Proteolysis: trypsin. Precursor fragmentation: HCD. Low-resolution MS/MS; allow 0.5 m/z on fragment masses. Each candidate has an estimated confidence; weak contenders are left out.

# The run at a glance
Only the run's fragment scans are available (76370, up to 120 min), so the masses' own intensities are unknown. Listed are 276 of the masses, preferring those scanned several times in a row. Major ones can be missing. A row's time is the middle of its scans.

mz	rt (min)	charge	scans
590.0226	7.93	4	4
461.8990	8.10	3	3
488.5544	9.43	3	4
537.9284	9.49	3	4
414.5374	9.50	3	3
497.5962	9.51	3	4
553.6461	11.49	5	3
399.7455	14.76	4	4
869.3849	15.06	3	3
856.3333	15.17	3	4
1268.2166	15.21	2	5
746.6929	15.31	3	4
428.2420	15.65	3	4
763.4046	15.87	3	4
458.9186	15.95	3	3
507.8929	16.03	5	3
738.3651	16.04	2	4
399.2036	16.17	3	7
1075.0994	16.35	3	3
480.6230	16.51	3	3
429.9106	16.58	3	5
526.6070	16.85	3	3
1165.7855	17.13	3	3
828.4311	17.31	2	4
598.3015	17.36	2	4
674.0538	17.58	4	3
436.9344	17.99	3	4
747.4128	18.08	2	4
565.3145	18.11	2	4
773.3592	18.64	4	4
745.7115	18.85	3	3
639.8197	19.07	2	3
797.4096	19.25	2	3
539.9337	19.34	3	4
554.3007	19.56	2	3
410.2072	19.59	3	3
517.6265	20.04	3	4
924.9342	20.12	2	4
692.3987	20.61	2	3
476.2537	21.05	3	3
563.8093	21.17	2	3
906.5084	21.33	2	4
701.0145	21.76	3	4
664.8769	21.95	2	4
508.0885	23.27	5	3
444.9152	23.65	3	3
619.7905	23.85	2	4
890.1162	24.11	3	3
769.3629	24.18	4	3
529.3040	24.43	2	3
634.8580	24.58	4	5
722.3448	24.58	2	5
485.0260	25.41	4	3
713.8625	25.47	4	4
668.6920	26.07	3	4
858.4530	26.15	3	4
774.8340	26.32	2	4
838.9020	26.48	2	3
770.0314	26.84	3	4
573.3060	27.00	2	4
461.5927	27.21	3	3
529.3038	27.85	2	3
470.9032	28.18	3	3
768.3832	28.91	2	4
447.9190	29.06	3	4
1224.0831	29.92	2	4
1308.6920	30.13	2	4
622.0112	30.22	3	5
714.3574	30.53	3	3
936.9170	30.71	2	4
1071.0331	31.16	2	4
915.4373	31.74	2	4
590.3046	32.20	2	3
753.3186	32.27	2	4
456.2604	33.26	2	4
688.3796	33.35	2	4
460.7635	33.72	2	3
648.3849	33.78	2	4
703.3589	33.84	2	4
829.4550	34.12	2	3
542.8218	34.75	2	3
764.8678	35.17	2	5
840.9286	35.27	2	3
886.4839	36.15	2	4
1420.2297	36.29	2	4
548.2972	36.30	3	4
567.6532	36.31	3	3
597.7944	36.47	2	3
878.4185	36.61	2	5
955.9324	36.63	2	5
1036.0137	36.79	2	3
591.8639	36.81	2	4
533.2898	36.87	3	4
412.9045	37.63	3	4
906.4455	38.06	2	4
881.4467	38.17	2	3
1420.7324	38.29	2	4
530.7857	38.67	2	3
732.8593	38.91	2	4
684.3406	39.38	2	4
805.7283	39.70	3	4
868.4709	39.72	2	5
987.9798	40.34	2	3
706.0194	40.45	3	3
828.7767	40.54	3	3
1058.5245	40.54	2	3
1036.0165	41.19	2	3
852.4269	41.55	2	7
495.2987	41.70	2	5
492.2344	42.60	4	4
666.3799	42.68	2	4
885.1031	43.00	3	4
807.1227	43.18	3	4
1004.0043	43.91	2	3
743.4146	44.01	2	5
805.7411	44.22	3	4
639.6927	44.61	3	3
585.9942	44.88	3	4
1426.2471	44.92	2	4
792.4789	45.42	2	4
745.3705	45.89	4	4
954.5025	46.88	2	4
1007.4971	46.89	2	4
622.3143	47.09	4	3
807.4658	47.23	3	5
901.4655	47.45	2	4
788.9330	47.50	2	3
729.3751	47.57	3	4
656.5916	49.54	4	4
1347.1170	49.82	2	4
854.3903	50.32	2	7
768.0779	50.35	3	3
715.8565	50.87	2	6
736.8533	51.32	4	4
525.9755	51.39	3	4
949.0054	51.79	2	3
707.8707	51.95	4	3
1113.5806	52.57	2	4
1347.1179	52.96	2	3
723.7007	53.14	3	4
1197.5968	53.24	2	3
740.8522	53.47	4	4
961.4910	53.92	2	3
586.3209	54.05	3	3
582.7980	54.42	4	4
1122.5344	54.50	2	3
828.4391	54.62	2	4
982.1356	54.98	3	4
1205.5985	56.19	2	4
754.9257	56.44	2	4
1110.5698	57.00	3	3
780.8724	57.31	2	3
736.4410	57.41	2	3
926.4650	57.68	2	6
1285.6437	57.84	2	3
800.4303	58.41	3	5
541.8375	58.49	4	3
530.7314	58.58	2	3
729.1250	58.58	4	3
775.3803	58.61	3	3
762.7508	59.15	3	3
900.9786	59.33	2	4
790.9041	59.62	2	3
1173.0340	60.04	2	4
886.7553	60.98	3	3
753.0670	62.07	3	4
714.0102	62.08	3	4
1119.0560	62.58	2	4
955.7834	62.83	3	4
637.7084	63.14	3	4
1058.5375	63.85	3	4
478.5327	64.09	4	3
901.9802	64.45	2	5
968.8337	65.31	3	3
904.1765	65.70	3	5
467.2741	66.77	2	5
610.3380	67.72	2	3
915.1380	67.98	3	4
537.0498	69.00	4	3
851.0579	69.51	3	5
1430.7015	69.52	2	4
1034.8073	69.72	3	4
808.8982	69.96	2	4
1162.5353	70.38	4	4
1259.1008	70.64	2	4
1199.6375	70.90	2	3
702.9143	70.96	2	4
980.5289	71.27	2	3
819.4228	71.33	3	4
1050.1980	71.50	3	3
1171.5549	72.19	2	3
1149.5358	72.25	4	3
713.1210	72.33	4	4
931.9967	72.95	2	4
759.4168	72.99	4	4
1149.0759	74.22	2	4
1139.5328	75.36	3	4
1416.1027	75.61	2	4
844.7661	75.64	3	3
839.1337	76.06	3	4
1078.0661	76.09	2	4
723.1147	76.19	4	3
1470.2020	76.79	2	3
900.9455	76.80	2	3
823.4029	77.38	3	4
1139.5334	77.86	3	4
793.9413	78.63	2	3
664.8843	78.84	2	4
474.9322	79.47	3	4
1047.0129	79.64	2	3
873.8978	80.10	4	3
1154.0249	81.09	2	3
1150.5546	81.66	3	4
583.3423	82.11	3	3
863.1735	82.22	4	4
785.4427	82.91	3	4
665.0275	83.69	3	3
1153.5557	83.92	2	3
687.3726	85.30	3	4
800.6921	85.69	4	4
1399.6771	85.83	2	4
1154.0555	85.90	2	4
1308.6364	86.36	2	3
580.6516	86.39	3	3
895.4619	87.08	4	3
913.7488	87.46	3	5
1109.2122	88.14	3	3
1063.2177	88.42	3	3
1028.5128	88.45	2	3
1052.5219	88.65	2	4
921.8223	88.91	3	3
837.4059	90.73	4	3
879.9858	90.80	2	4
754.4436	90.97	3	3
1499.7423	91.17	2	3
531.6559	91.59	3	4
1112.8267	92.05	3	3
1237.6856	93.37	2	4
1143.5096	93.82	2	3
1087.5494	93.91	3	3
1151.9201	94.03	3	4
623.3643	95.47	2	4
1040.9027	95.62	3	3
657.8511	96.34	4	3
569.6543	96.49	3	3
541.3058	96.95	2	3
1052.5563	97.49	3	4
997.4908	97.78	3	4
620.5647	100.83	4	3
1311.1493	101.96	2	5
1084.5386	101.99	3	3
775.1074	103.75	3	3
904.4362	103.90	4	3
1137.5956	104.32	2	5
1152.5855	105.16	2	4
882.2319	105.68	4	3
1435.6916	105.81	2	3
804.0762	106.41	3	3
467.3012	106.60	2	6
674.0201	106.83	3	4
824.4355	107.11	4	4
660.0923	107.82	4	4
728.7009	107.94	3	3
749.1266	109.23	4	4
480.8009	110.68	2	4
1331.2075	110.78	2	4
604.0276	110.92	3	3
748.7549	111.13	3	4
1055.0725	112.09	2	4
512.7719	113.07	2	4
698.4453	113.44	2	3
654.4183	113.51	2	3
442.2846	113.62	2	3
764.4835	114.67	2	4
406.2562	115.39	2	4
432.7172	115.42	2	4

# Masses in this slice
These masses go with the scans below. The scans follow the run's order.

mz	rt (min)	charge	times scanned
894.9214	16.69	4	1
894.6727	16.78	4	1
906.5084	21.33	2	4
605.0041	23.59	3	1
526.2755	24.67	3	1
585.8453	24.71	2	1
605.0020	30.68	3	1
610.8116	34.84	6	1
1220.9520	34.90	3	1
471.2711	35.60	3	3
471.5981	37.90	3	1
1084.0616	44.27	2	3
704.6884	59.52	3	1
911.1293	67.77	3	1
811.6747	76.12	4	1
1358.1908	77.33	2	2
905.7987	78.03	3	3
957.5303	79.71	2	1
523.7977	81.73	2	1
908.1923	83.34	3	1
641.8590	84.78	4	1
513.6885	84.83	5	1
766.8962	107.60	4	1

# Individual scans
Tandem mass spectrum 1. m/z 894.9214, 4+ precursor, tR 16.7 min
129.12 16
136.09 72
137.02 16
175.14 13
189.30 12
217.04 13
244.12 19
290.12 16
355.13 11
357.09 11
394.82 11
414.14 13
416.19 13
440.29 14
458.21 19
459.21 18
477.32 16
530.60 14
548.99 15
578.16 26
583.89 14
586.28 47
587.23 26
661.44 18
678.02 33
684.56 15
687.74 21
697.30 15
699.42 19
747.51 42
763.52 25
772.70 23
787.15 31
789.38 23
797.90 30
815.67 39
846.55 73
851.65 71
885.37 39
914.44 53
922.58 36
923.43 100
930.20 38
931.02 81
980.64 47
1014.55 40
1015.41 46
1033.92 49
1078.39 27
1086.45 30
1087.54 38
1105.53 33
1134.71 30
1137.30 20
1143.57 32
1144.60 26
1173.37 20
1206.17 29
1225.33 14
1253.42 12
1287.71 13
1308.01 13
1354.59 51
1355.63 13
Annotation: y6 at 586.28, y10 at 1014.55, y14 at 1354.59, y19++ at 930.20, b2 +SE at 217.04, b8++ at 416.19, b11 +NAA at 1086.45, b12 +S at 1173.37, b15++ +QQD at 772.70, y1-H2O at 129.12, y7-NH3 at 697.30, b4-H2O at 357.09, b5-H2O at 458.21, b10 or y21++ at 1015.41, y23++ or b35-H2O+++ at 1137.30, y14 M+1 at 1355.63
Leading candidate: SEGTTPEKNAASQQDAVTEGAM(ox)PAATGKDQPPSTGK picked at isotope +3 0.85; something else 0.15

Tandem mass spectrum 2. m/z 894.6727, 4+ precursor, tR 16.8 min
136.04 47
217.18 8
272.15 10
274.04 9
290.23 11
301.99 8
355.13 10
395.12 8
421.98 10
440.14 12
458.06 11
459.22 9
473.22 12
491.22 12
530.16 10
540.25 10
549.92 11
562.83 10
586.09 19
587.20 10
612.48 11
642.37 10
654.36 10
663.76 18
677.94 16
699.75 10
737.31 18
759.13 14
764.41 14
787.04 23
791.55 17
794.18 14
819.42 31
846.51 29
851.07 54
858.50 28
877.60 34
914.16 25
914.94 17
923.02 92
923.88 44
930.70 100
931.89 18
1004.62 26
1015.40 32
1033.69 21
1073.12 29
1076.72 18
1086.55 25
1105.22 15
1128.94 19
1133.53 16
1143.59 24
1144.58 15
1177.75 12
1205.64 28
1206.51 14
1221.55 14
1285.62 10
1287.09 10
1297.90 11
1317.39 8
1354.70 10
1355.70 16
Annotation: y6 at 586.09, y14 at 1354.70, y16++ +AM(ox) at 787.04, y19++ +TEG at 930.70, y22++ +DAV at 1073.12, y27+++ at 877.60, y31+++ at 1033.69, b2 +SE at 217.18, b3 +G at 274.04, b11 at 1086.55, b5-H2O at 458.06, b10 or y21++ at 1015.40, y6 M+1 at 587.20
Leading candidate: SEGTTPEKNAASQQDAVTEGAM(ox)PAATGKDQPPSTGK picked at isotope +2 0.85; something else 0.15

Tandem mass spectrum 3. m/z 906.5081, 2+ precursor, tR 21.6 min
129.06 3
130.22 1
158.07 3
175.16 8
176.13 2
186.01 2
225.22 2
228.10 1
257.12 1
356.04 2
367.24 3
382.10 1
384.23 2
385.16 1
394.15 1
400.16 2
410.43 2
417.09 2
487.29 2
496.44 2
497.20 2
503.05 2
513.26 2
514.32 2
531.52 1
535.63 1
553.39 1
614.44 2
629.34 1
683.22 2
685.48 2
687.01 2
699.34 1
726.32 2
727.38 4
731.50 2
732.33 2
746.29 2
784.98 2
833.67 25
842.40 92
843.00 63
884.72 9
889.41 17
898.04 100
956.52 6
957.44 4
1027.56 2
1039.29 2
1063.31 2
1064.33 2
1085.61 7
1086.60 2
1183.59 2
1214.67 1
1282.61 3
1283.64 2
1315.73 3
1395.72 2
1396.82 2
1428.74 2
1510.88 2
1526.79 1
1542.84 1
Annotation: y5 at 629.34, y9 at 1085.61, y11 +TE at 1315.73, b6 at 727.38, b10 at 1183.59, b11 +V at 1282.61, b12 +L at 1395.72, b14++ +NR at 833.67, b3-NH3 at 367.24, y9 M+1 at 1086.60, b11 M+1 at 1283.64, b12 M+1 at 1396.82
Leading candidate: RLNITEEQQAVLNRK 0.99

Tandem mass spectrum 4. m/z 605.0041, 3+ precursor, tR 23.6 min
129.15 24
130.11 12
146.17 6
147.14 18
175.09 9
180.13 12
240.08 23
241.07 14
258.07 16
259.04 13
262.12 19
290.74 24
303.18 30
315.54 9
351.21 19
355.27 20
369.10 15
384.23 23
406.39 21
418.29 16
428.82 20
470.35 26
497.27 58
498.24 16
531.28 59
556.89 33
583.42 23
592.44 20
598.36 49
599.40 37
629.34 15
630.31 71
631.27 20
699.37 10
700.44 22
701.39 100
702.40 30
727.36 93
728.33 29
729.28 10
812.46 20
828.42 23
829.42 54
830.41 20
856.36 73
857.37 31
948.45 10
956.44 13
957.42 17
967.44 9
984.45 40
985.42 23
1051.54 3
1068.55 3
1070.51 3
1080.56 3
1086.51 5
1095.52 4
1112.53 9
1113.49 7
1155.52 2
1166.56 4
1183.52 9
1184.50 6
Annotation: y1 +K at 147.14, y2 +R at 303.18, y3 +N(deam) at 418.29, y4 +L at 531.28, y5 +V at 630.31, y6 +A at 701.39, y6++ at 351.21, y7 +Q at 829.42, y8 +Q at 957.42, y9 +E at 1086.51, b3 +RLN at 384.23, b4 +I at 497.27, b5 +T at 598.36, b6 +E at 727.36, b7 +E at 856.36, b7++ at 428.82, b8 +Q at 984.45, b9 +Q at 1112.53, b9++ at 556.89, b10 +A at 1183.52, b10++ at 592.44, y7-NH3 at 812.46, y9-H2O at 1068.55, b8-NH3 at 967.44, b9-NH3 at 1095.52, b10-NH3 at 1166.56, b10-H2O++ at 583.42, a6 at 699.37, a10 at 1155.52, a1 or y1-H2O at 129.15, b4 M+1 at 498.24, y5 M+1 at 631.27, y6 M+1 at 702.40, b6 M+1 at 728.33, y7 M+1 at 830.41, b7 M+1 at 857.37, b8 M+1 at 985.42, b9 M+1 at 1113.49, b10 M+1 at 1184.50
Leading candidate: RLNITEEQQAVLN(deam)RK 0.95

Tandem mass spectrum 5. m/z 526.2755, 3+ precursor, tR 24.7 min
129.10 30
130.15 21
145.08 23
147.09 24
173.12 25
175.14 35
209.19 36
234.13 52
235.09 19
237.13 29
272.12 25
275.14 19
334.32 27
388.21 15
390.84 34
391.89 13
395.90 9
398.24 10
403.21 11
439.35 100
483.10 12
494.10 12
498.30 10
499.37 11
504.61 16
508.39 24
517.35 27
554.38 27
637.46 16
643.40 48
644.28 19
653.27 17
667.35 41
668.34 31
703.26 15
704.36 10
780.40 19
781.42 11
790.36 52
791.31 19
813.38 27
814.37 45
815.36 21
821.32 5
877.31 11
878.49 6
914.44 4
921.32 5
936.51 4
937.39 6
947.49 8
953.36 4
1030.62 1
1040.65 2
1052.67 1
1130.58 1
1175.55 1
Annotation: y1 +R at 175.14, y2 +P at 272.12, b13++ at 653.27, y6-NH3 at 643.40, a2 or b4++ at 173.12, y6-NH3 M+1 at 644.28
Leading candidate: SLSGTPRSMTSLSPR 0.40; something else 0.60

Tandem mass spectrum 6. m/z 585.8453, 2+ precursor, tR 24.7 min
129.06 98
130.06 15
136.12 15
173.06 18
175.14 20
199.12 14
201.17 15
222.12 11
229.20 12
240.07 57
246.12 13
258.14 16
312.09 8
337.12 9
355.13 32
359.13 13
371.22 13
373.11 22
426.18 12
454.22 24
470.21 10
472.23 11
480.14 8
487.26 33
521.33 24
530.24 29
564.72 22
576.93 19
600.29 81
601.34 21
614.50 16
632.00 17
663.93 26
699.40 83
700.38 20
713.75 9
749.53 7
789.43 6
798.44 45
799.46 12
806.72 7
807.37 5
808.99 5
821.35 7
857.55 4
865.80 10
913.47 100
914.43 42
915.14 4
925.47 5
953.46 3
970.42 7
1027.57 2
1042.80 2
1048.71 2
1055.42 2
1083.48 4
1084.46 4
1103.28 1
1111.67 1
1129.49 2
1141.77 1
Annotation: y1 +R at 175.14, y2 +A at 246.12, y3 +I at 359.13, y4 +Q at 487.26, y5 +L at 600.29, y6 +V at 699.40, y7 +V at 798.44, y8 +D at 913.47, y9++ +K at 521.33, b2 +EK at 258.14, b3 +D at 373.11, b4 +V at 472.23, b8 at 925.47, y4-NH3 at 470.21, b2-H2O at 240.07, b3-H2O at 355.13, b4-H2O at 454.22, prec-H2O++ at 576.93, y5 M+1 at 601.34, y6 M+1 at 700.38, y7 M+1 at 799.46, y8 M+1 at 914.43
Leading candidate: EKDVVLQIAR 0.99

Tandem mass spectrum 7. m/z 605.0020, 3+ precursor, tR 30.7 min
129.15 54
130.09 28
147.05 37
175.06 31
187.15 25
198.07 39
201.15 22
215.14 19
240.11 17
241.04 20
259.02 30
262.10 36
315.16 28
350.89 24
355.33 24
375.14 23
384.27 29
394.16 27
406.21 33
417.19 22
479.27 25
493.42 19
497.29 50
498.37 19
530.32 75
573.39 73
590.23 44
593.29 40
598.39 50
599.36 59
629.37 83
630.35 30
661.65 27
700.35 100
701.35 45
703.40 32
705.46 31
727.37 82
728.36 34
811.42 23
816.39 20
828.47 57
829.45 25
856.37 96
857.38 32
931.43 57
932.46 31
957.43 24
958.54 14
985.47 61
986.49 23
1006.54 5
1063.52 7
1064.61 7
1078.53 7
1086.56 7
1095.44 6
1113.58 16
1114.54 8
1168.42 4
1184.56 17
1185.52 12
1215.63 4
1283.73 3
Same precursor as scan 4, but 7 min later. A modification may sit on another residue here, which would move the fragments between the two sites. Shared peaks include scan 4's b4, b5, b6, b7, y1, y6++, y8 and y9.
Annotation: y1 +K at 147.05, y3 +NR at 417.19, y4 +L at 530.32, y5 +V at 629.37, y5++ at 315.16, y6 +A at 700.35, y6++ at 350.89, y7 +Q at 828.47, y8 +Q(deam) at 957.43, y9 +E at 1086.56, y10 +E at 1215.63, b3 +RLN at 384.27, b4 +I at 497.29, b5 +T at 598.39, b6 +E at 727.37, b7 +E at 856.37, b8 +Q(deam) at 985.47, b8++ at 493.42, b9 +Q at 1113.58, b10 +A at 1184.56, b10++ at 593.29, b11 +V at 1283.73, y7-NH3 at 811.42, b6-H2O++ at 355.33, b9-H2O at 1095.44, a1 or y1-H2O at 129.15, y8++ or b4-H2O at 479.27, b4 M+1 at 498.37, y5 M+1 at 630.35, y6 M+1 at 701.35, b6 M+1 at 728.36, y7 M+1 at 829.45, b7 M+1 at 857.38, y8 M+1 at 958.54, b8 M+1 at 986.49, b9 M+1 at 1114.54, b10 M+1 at 1185.52
Leading candidate: RLNITEEQ(deam)QAVLNRK 0.95

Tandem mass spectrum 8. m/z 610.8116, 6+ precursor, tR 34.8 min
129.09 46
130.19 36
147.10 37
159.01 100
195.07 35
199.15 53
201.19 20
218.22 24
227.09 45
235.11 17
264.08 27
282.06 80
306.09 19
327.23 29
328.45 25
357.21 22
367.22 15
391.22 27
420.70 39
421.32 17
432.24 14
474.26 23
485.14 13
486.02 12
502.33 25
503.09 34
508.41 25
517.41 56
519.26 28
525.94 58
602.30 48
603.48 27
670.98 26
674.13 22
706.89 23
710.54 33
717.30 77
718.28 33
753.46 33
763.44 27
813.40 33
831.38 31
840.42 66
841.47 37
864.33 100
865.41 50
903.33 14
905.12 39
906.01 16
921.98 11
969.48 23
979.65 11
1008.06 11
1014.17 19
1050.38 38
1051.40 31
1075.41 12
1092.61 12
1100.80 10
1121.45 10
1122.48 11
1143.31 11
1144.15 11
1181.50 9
Annotation: y1 +K at 147.10, y2 +A at 218.22, y4 +TI at 432.24, y5 +S at 519.26, y8 +PSH at 840.42, y8++ at 420.70, y11 +DLL at 1181.50, y16++ at 905.12, y19++ +DFI at 1092.61, y20++ +T at 1143.31, y25+++ at 921.98, y27+++ +FE at 1014.17, b2 +LS at 201.19, b24+++ at 903.33, y1-H2O at 129.09, y5-NH3 at 502.33, b5-H2O at 474.26, b11-H2O at 1121.45, b11-NH3 at 1122.48, a4 at 367.22, y8 M+1 at 841.47
Leading candidate: LSGHPEFEAGNVHTDFIPQHHKDLLPSHSTIAK 0.99

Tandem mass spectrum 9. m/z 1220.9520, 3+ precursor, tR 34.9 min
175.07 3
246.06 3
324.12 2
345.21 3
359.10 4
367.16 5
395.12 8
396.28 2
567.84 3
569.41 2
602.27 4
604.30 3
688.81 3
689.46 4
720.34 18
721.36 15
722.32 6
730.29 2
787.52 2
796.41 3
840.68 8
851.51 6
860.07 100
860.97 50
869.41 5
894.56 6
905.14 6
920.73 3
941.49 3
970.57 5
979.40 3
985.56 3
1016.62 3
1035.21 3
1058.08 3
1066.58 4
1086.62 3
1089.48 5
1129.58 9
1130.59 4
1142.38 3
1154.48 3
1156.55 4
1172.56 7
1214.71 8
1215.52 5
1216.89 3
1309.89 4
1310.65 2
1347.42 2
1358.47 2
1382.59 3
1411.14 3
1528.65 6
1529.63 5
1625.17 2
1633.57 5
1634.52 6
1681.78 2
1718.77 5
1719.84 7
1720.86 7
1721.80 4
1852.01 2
Annotation: y8 at 840.68, y10 +LL at 1066.58, y16++ at 905.14, y18++ +FI at 1035.21, y29++ at 1633.57, b4 at 395.12, b15++ at 796.41, b17 +FI at 1852.01, a4 at 367.16, prec-H2O+++ at 1214.71, b4 M+1 at 396.28
Leading candidate: LSGHPEFEAGNVHTDFIPQHHKDLLPSHSTIAK picked at isotope +1 0.90

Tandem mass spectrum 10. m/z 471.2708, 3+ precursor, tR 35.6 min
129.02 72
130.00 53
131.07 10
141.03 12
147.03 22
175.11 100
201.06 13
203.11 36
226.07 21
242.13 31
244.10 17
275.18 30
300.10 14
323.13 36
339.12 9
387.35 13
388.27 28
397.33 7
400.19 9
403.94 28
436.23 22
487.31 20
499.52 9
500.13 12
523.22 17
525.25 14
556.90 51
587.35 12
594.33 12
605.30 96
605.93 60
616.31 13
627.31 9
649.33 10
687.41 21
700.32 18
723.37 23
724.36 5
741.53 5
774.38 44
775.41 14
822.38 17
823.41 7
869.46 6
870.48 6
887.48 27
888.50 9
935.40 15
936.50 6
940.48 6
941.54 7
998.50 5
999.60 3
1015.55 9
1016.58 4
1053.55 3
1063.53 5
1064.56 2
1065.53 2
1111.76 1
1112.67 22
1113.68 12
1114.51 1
Annotation: y1 +K at 147.03, y2 +K at 275.18, y3 +L at 388.27, y4 +V at 487.31, y4++ at 244.10, y5 +E at 616.31, y6 +A at 687.41, y7 +S at 774.38, y8 +I at 887.48, y9 +Q at 1015.55, y10 +P at 1112.67, y10++ at 556.90, y11++ +P at 605.30, y11+++ at 403.94, b2 +MA at 203.11, b3 +P at 300.10, b4 +P at 397.33, b5 +Q at 525.25, y1-H2O at 129.02, y8-H2O at 869.46, y8-NH3 at 870.48, y9-NH3 at 998.50, a2 at 175.11, y7 M+1 at 775.41, y8 M+1 at 888.50, y9-NH3 M+1 at 999.60, y9 M+1 at 1016.58, y10 M+1 at 1113.68
Leading candidate: MAPPQISAEVLKK 0.99

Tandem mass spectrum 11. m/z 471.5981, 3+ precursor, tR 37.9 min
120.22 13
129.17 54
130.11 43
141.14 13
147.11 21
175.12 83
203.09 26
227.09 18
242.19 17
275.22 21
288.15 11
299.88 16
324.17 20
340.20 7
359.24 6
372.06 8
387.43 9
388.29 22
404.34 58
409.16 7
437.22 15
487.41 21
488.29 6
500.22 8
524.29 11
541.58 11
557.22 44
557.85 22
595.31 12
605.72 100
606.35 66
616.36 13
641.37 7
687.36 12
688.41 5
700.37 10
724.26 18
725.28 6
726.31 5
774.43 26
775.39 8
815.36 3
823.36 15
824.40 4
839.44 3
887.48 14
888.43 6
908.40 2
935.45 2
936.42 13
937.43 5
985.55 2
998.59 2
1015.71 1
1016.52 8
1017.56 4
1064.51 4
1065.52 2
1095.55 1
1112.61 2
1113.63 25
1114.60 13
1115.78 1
Against scan 10, the neutral mass is about 0.98 Da heavier. Shared peaks include scan 10's y4, y5, y6, y7, y8, y10++, y11++ and y11+++.
Annotation: y1 +K at 147.11, y2 +K at 275.22, y3 +L at 388.29, y4 +V at 487.41, y5 +E at 616.36, y6 +A at 687.36, y7 +S at 774.43, y8 +I at 887.48, y9 +Q(deam) at 1016.52, y10 +P at 1113.63, y10++ at 557.22, y10+++ at 372.06, y11++ +P at 605.72, y11+++ at 404.34, y12++ +A at 641.37, b2 +MA at 203.09, y1-H2O at 129.17, y9-H2O at 998.59, b9-H2O at 908.40, a2 at 175.12, y4 M+1 at 488.29, y6 M+1 at 688.41, y7 M+1 at 775.39, y8 M+1 at 888.43, y9 M+1 at 1017.56, y10 M+1 at 1114.60
Leading candidate: MAPPQ(deam)ISAEVLKK 0.98

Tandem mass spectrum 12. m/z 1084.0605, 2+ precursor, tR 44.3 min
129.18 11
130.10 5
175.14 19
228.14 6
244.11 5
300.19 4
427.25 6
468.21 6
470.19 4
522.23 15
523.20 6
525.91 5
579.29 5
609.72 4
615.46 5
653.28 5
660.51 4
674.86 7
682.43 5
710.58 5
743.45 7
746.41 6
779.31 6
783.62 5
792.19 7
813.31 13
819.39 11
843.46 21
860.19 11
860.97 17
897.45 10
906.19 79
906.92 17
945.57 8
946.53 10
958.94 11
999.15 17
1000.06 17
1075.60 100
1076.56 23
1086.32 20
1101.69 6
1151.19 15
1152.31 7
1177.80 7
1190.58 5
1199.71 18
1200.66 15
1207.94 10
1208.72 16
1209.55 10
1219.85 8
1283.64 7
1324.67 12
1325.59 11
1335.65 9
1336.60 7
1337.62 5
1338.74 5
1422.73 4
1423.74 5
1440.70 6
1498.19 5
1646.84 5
Annotation: y1 +R at 175.14, y4 +FVT at 522.23, y7 +PAE at 819.39, y10 +VAS at 1076.56, y12 +FT at 1324.67, y16++ at 906.19, b7 at 843.46, b10 +FTV at 1190.58, b12++ +AS at 674.86, b17++ at 946.53, y13-NH3 at 1422.73, b4-NH3 at 427.25, y4 M+1 at 523.20, y12 M+1 at 1325.59
Leading candidate: KIDSQRDFTVASPAEFVTR 0.98

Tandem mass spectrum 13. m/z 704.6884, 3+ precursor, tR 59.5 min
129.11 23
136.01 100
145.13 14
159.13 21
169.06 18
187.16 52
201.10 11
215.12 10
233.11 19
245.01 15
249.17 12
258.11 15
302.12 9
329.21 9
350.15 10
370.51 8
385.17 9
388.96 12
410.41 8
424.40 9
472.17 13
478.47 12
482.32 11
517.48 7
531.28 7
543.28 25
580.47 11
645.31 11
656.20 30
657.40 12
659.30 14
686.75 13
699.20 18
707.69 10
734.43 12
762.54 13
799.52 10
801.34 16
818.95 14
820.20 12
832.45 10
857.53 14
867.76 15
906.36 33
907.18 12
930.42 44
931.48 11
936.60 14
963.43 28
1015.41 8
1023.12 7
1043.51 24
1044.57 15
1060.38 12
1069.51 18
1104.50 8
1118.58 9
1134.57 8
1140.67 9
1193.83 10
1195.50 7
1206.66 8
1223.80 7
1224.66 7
Annotation: y3 +HTK at 385.17, y4 +S at 472.17, y5 +A at 543.28, y7++ +YI at 410.41, y8 +S at 906.36, y9 +Y at 1069.51, b7 at 801.34, b8 +E at 930.42, b9 +L at 1043.51, b10 +Y at 1206.66, y1-H2O at 129.11, imm(Y) at 136.01, y8 M+1 at 907.18, b8 M+1 at 931.48, b9 M+1 at 1044.57
Leading candidate: KTIEVDDELYSYIASHTK 0.99

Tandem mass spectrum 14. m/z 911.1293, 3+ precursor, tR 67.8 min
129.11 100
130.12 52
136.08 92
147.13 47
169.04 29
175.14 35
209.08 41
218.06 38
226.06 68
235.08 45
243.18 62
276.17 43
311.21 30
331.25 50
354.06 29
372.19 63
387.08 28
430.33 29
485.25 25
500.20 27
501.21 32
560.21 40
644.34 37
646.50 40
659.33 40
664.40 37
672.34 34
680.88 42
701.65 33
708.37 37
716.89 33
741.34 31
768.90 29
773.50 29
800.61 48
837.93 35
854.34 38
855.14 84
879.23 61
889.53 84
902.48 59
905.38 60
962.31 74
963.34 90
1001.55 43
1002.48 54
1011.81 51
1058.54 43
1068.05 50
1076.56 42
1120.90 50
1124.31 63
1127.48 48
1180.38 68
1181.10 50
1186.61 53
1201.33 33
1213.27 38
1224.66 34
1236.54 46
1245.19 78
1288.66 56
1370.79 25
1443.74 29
Annotation: y1 +K at 147.13, y2 +A at 218.06, y3 +L at 331.25, y4 +V at 430.33, y5 +A at 501.21, y8 +AVE at 800.61, y11 +EEQ at 1186.61, y13 +AL at 1370.79, y19++ at 1058.54, y20++ +M at 1124.31, y21++ +L at 1181.10, y22++ +E at 1245.19, b2 +NK at 243.18, b3 +E at 372.19, b4 +L at 485.25, b12++ at 716.89, b13++ +L at 773.50, b14++ +E at 837.93, b15++ +E at 902.48, b18+++ +QAV at 701.65, b21++ +EAV at 1201.33, y1-H2O at 129.11, b3-H2O at 354.06, prec-H2O+++ at 905.38
Leading candidate: NKELMDNM(ox)RNVALEEQAVEAVLAK 0.90; NKELM(ox)DNMRNVALEEQAVEAVLAK 0.10

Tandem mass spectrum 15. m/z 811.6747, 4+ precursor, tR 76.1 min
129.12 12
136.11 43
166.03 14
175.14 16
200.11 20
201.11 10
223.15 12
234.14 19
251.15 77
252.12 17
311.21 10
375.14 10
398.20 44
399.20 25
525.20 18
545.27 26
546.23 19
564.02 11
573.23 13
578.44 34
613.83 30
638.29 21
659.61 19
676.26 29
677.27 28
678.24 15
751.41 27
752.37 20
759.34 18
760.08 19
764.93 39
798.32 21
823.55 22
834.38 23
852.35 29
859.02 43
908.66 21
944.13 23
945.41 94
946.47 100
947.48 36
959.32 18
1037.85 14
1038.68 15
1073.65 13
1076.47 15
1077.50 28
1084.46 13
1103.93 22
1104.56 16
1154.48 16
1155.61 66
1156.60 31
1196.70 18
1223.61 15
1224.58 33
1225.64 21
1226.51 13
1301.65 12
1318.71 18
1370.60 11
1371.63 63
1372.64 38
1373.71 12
Annotation: y1 +R at 175.14, y4 +EKL at 545.27, y6 +IT at 759.34, y8 +AE at 959.32, y10 +PV at 1155.61, y10++ at 578.44, y11 +Y at 1318.71, y14++ +QAQ at 823.55, y15++ +A at 859.02, y15+++ at 573.23, y16++ +V at 908.66, y17++ +A at 944.13, y22++ at 1196.70, y22+++ at 798.32, b5 at 525.20, b6 +I at 638.29, b7 +I at 751.41, b8 +T at 852.35, b12++ at 613.83, y3-H2O at 398.20, y11-NH3 at 1301.65, b8-H2O at 834.38, b21-H2O++ at 1084.46, y19++ or y29-H2O+++ at 1037.85, imm(Y) at 136.11, y10 M+1 at 1156.60
Leading candidate: NSHSVIITPGYGMAVAQAQYPVAEITEKLR 0.99

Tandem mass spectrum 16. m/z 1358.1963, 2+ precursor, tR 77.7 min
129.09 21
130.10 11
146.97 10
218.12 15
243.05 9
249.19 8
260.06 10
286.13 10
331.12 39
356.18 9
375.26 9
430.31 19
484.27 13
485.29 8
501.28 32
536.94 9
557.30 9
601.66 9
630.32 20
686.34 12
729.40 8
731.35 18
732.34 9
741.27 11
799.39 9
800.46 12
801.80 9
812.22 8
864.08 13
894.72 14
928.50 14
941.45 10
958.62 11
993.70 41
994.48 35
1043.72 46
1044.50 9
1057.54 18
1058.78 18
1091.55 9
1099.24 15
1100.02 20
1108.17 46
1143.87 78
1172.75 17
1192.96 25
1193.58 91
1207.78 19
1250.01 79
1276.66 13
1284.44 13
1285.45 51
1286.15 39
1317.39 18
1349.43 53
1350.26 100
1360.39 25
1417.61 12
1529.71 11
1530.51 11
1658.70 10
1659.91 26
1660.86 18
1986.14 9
Compared with scan 14, the neutral mass is about 15.99 Da lighter. Recurring here: that scan's b2, y1, y2, y3, y4, y5 and y8. Moved by the same mass, divided by the ion's charge: that scan's y21++ to 1172.75.
Annotation: y1 +K at 146.97, y2 +A at 218.12, y3 +L at 331.12, y4 +V at 430.31, y5 +A at 501.28, y6 +E at 630.32, y7 +V at 729.40, y8 +A at 800.46, y9 +Q at 928.50, y10 +E at 1057.54, y13++ +ALE at 686.34, y21++ at 1172.75, b2 +NK at 243.05, b6 at 731.35, b13 at 1529.71, b14 +E at 1658.70, b16++ +EQ at 958.62, b18++ +AV at 1043.72, b19++ +E at 1108.17, b20++ +A at 1143.87, b22++ +VL at 1250.01, b23++ +A at 1285.45, y1-H2O at 129.09, y5-NH3 at 484.27, prec-H2O++ at 1349.43, b6 M+1 at 732.34
Leading candidate: NKELMDNMRNVALEEQAVEAVLAK 0.99

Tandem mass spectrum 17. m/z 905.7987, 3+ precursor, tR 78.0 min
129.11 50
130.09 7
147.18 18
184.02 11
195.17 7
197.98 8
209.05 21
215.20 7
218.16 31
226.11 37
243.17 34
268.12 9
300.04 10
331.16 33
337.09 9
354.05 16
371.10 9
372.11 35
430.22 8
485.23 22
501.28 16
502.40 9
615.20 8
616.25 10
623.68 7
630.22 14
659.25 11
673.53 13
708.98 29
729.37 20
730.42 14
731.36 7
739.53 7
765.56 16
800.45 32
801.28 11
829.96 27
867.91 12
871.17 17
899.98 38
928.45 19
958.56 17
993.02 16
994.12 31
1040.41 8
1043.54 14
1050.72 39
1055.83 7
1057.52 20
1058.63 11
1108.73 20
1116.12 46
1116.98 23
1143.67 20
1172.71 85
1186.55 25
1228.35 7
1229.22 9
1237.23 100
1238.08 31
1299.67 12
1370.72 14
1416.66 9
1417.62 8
The same neutral mass as scan 16, in a different charge state and at about the same time. Recurring here: scan 16's y4, y5, y6, y7, y8, y9, y10 and y21++.
Annotation: y1 +K at 147.18, y2 +A at 218.16, y3 +L at 331.16, y4 +V at 430.22, y5 +A at 501.28, y6 +E at 630.22, y7 +V at 729.37, y8 +A at 800.45, y9 +Q at 928.45, y10 +E at 1057.52, y11 +E at 1186.55, y12 +L at 1299.67, y13 +A at 1370.72, y18++ at 993.02, y19++ +D at 1050.72, y20++ +M at 1116.12, y21++ +L at 1172.71, y22++ +E at 1237.23, y23+++ +K at 867.91, b3 +NKE at 372.11, b4 +L at 485.23, b5 +M at 616.25, b10++ at 623.68, b11++ +V at 673.53, b12 +A at 1416.66, b12++ at 708.98, b13++ +L at 765.56, b14++ +E at 829.96, b16++ +EQ at 958.56, b17++ +A at 994.12, b18++ +V at 1043.54, b20++ +EA at 1143.67, y1-H2O at 129.11, y10-NH3 at 1040.41, b2-NH3 at 226.11, b3-H2O at 354.05, a2 at 215.20, b2 or b4++ at 243.17, prec-H2O+++ at 899.98, y8 M+1 at 801.28, y10 M+1 at 1058.63, b12 M+1 at 1417.62
Leading candidate: NKELMDNMRNVALEEQAVEAVLAK 0.99

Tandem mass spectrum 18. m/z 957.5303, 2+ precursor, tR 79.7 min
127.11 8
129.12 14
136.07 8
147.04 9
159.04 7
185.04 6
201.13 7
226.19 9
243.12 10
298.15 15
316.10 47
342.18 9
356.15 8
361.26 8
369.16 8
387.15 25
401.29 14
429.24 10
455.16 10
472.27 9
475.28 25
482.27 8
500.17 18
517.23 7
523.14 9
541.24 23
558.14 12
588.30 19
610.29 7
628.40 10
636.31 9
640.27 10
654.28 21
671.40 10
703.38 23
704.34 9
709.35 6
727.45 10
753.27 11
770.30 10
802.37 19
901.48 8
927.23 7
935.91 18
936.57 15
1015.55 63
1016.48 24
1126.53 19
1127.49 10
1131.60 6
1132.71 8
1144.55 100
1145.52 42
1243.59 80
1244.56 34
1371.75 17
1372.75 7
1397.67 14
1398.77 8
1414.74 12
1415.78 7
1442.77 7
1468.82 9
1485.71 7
Annotation: y1 +K at 147.04, y3 +TL at 361.26, y4 +N at 475.28, y5 +L at 588.30, y6 +D at 703.38, y7 +V at 802.37, y8 +V at 901.48, y10 +GG at 1015.55, y11 +E at 1144.55, y12 +V at 1243.59, y13 +K(carb) at 1414.74, y14 +A at 1485.71, b2 +LS at 201.13, b3 +D at 316.10, b4 +L at 429.24, b5 +A at 500.17, b6 +K(carb) at 671.40, b7 +V at 770.30, y1-H2O at 129.12, y2-NH3 at 243.12, y11-H2O at 1126.53, y13-NH3 at 1397.67, y14-NH3 at 1468.82, b3-H2O at 298.15, b5-H2O at 482.27, b6-NH3 at 654.28, b7-NH3 at 753.27, a5 at 472.27, y6 M+1 at 704.34, y10 M+1 at 1016.48, y11 M+1 at 1145.52, y12 M+1 at 1244.56, y13-NH3 M+1 at 1398.77, y13 M+1 at 1415.78
Leading candidate: LSDLAK(carb)VEGGVVDLNTLK 0.90

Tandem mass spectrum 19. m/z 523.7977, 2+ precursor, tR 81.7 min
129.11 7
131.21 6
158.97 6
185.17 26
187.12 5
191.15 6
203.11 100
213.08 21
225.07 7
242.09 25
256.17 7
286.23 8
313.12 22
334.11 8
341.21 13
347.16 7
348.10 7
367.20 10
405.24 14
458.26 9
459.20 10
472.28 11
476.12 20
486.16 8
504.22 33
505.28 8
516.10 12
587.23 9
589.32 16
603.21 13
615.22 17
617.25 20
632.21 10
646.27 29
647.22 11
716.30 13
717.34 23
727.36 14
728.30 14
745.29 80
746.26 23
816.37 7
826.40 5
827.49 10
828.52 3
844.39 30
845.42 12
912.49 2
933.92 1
Annotation: y2 +IA at 203.11, y5 +GVV at 458.26, y6 +E at 587.23, b2 +LQ at 242.09, b3 +A at 313.12, b5 +FE at 589.32, b6 +G at 646.27, b7 +V at 745.29, b8 +V at 844.39, y2-H2O at 185.17, y7-H2O at 716.30, b2-NH3 at 225.07, b7-H2O at 727.36, b7-NH3 at 728.30, b8-H2O at 826.40, a8 at 816.37, b6 M+1 at 647.22, b7 M+1 at 746.26, b8 M+1 at 845.42
Leading candidate: LQAFEGVVIA 0.99

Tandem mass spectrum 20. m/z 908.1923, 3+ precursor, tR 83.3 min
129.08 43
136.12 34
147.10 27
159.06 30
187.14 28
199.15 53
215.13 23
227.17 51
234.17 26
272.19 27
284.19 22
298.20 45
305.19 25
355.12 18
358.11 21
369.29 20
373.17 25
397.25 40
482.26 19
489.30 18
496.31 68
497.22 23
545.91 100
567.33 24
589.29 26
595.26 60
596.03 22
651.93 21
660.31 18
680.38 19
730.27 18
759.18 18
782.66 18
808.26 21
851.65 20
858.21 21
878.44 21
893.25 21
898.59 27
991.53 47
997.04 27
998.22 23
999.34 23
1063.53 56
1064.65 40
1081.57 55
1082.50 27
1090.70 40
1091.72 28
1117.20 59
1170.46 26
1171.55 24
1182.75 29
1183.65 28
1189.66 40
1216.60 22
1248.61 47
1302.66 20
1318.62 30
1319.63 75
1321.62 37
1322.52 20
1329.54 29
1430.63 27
Annotation: y1 +K at 147.10, y2 +S at 234.17, y3 +A at 305.19, y5 +YV at 567.33, y5++ at 284.19, y6 +I at 680.38, y10 at 1063.53, y11++ +N at 589.29, y13 +GS at 1321.62, b11 at 991.53, b11++ at 496.31, b12 +V at 1090.70, b12++ at 545.91, b13 +V at 1189.66, b13++ at 595.26, b14 +L at 1302.66, b14++ at 651.93, b16++ +VG at 730.27, y1-H2O at 129.08, y8-NH3 at 878.44, imm(Y) at 136.12, y10 M+1 at 1064.65, b12 M+1 at 1091.72, y13 M+1 at 1322.52
Leading candidate: IAAGLRAPGLAVVLVGSNPASQIYVASK 0.99

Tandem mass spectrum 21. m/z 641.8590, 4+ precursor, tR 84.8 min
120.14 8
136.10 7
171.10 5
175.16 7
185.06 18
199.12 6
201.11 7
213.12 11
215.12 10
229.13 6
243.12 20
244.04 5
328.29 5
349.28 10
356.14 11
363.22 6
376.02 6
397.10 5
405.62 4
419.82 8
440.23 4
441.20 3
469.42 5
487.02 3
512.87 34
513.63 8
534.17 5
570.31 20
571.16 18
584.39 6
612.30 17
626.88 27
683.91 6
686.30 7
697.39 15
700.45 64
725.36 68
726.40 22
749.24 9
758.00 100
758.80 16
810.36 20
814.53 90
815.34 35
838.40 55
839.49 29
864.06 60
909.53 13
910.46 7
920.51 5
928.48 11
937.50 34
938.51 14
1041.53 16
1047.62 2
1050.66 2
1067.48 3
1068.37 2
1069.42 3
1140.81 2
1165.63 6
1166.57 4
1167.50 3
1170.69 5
Annotation: y1 +R at 175.16, y3 +HQ at 440.23, y8++ at 512.87, y10++ +ID at 626.88, y11++ +F at 700.45, y12++ +D at 758.00, y13++ +I at 814.53, y14++ +V at 864.06, b6 at 612.30, b7 +L at 725.36, b7++ at 363.22, b8 +I at 838.40, b8++ at 419.82, b9 +V at 937.50, b9++ at 469.42, b10 +I at 1050.66, b11 +D at 1165.63, a7 at 697.39, a9 at 909.53, y9++ or y14-H2O+++ at 570.31, imm(F) at 120.14, b7 M+1 at 726.40, b8 M+1 at 839.49, b9 M+1 at 938.51, b11 M+1 at 1166.57
Leading candidate: LRDLGGLIVIDFIDMTPVRHQR 0.99

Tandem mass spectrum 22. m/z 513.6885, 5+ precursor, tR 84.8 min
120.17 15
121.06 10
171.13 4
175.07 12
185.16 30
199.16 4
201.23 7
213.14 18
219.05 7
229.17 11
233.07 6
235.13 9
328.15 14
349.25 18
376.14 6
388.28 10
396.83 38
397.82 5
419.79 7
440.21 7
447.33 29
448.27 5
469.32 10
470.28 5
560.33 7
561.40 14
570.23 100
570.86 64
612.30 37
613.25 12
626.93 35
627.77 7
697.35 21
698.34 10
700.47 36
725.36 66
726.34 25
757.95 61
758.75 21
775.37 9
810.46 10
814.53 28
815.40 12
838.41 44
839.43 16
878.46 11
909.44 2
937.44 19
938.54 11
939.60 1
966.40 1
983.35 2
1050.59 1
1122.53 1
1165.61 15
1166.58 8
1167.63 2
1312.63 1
The same neutral mass as scan 21, in a different charge state and at about the same time. Recurring here: scan 21's b10, b11, y1, y3, y10++, y11++, y12++ and y13++.
Annotation: y1 +R at 175.07, y3 +HQ at 440.21, y6++ +PVR at 396.83, y7++ +T at 447.33, y9++ +DM at 570.23, y10++ +I at 626.93, y11++ +F at 700.47, y12++ +D at 757.95, y13++ +I at 814.53, b6 at 612.30, b7 +L at 725.36, b8 +I at 838.41, b8++ at 419.79, b9 +V at 937.44, b9++ at 469.32, b10 +I at 1050.59, b11 +D at 1165.61, b12 +F at 1312.63, y6-NH3 at 775.37, a7 at 697.35, a8 at 810.46, a9 at 909.44, b16-NH3++ or b16-H2O++ at 878.46, imm(F) at 120.17, b6 M+1 at 613.25, b7 M+1 at 726.34, b8 M+1 at 839.43, b9 M+1 at 938.54, b11 M+1 at 1166.58
Leading candidate: LRDLGGLIVIDFIDMTPVRHQR 0.99

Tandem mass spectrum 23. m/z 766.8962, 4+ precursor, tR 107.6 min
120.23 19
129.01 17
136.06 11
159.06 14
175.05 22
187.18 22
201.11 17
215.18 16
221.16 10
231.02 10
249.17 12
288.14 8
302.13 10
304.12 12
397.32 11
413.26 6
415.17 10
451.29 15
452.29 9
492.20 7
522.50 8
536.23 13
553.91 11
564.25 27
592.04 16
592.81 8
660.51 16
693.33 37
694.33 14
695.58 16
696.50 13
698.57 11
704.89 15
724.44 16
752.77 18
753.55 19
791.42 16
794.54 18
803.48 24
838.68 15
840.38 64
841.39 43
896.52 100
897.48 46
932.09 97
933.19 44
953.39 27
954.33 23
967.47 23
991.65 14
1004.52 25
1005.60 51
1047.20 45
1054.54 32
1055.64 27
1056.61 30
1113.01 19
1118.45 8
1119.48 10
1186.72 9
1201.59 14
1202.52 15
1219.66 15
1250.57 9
Annotation: no assignments
Leading candidate: unknown

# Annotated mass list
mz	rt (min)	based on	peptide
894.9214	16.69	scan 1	SEGTTPEKNAASQQDAVTEGAM(ox)PAATGKDQPPSTGK picked at isotope +3
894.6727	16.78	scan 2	SEGTTPEKNAASQQDAVTEGAM(ox)PAATGKDQPPSTGK picked at isotope +2
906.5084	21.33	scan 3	RLNITEEQQAVLNRK
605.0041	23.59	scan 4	RLNITEEQQAVLN(deam)RK
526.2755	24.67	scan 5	SLSGTPRSMTSLSPR (only a guess)
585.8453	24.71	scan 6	EKDVVLQIAR
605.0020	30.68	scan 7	RLNITEEQ(deam)QAVLNRK
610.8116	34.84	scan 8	LSGHPEFEAGNVHTDFIPQHHKDLLPSHSTIAK
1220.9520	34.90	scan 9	LSGHPEFEAGNVHTDFIPQHHKDLLPSHSTIAK picked at isotope +1
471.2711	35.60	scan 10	MAPPQISAEVLKK
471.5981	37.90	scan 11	MAPPQ(deam)ISAEVLKK
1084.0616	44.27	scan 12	KIDSQRDFTVASPAEFVTR
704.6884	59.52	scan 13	KTIEVDDELYSYIASHTK
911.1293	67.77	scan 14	NKELMDNM(ox)RNVALEEQAVEAVLAK (site uncertain)
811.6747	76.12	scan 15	NSHSVIITPGYGMAVAQAQYPVAEITEKLR
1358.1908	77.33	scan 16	NKELMDNMRNVALEEQAVEAVLAK
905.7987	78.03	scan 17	NKELMDNMRNVALEEQAVEAVLAK
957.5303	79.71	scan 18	LSDLAK(carb)VEGGVVDLNTLK
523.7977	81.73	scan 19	LQAFEGVVIA
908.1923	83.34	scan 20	IAAGLRAPGLAVVLVGSNPASQIYVASK
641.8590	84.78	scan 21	LRDLGGLIVIDFIDMTPVRHQR
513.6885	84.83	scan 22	LRDLGGLIVIDFIDMTPVRHQR
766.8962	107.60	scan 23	unknown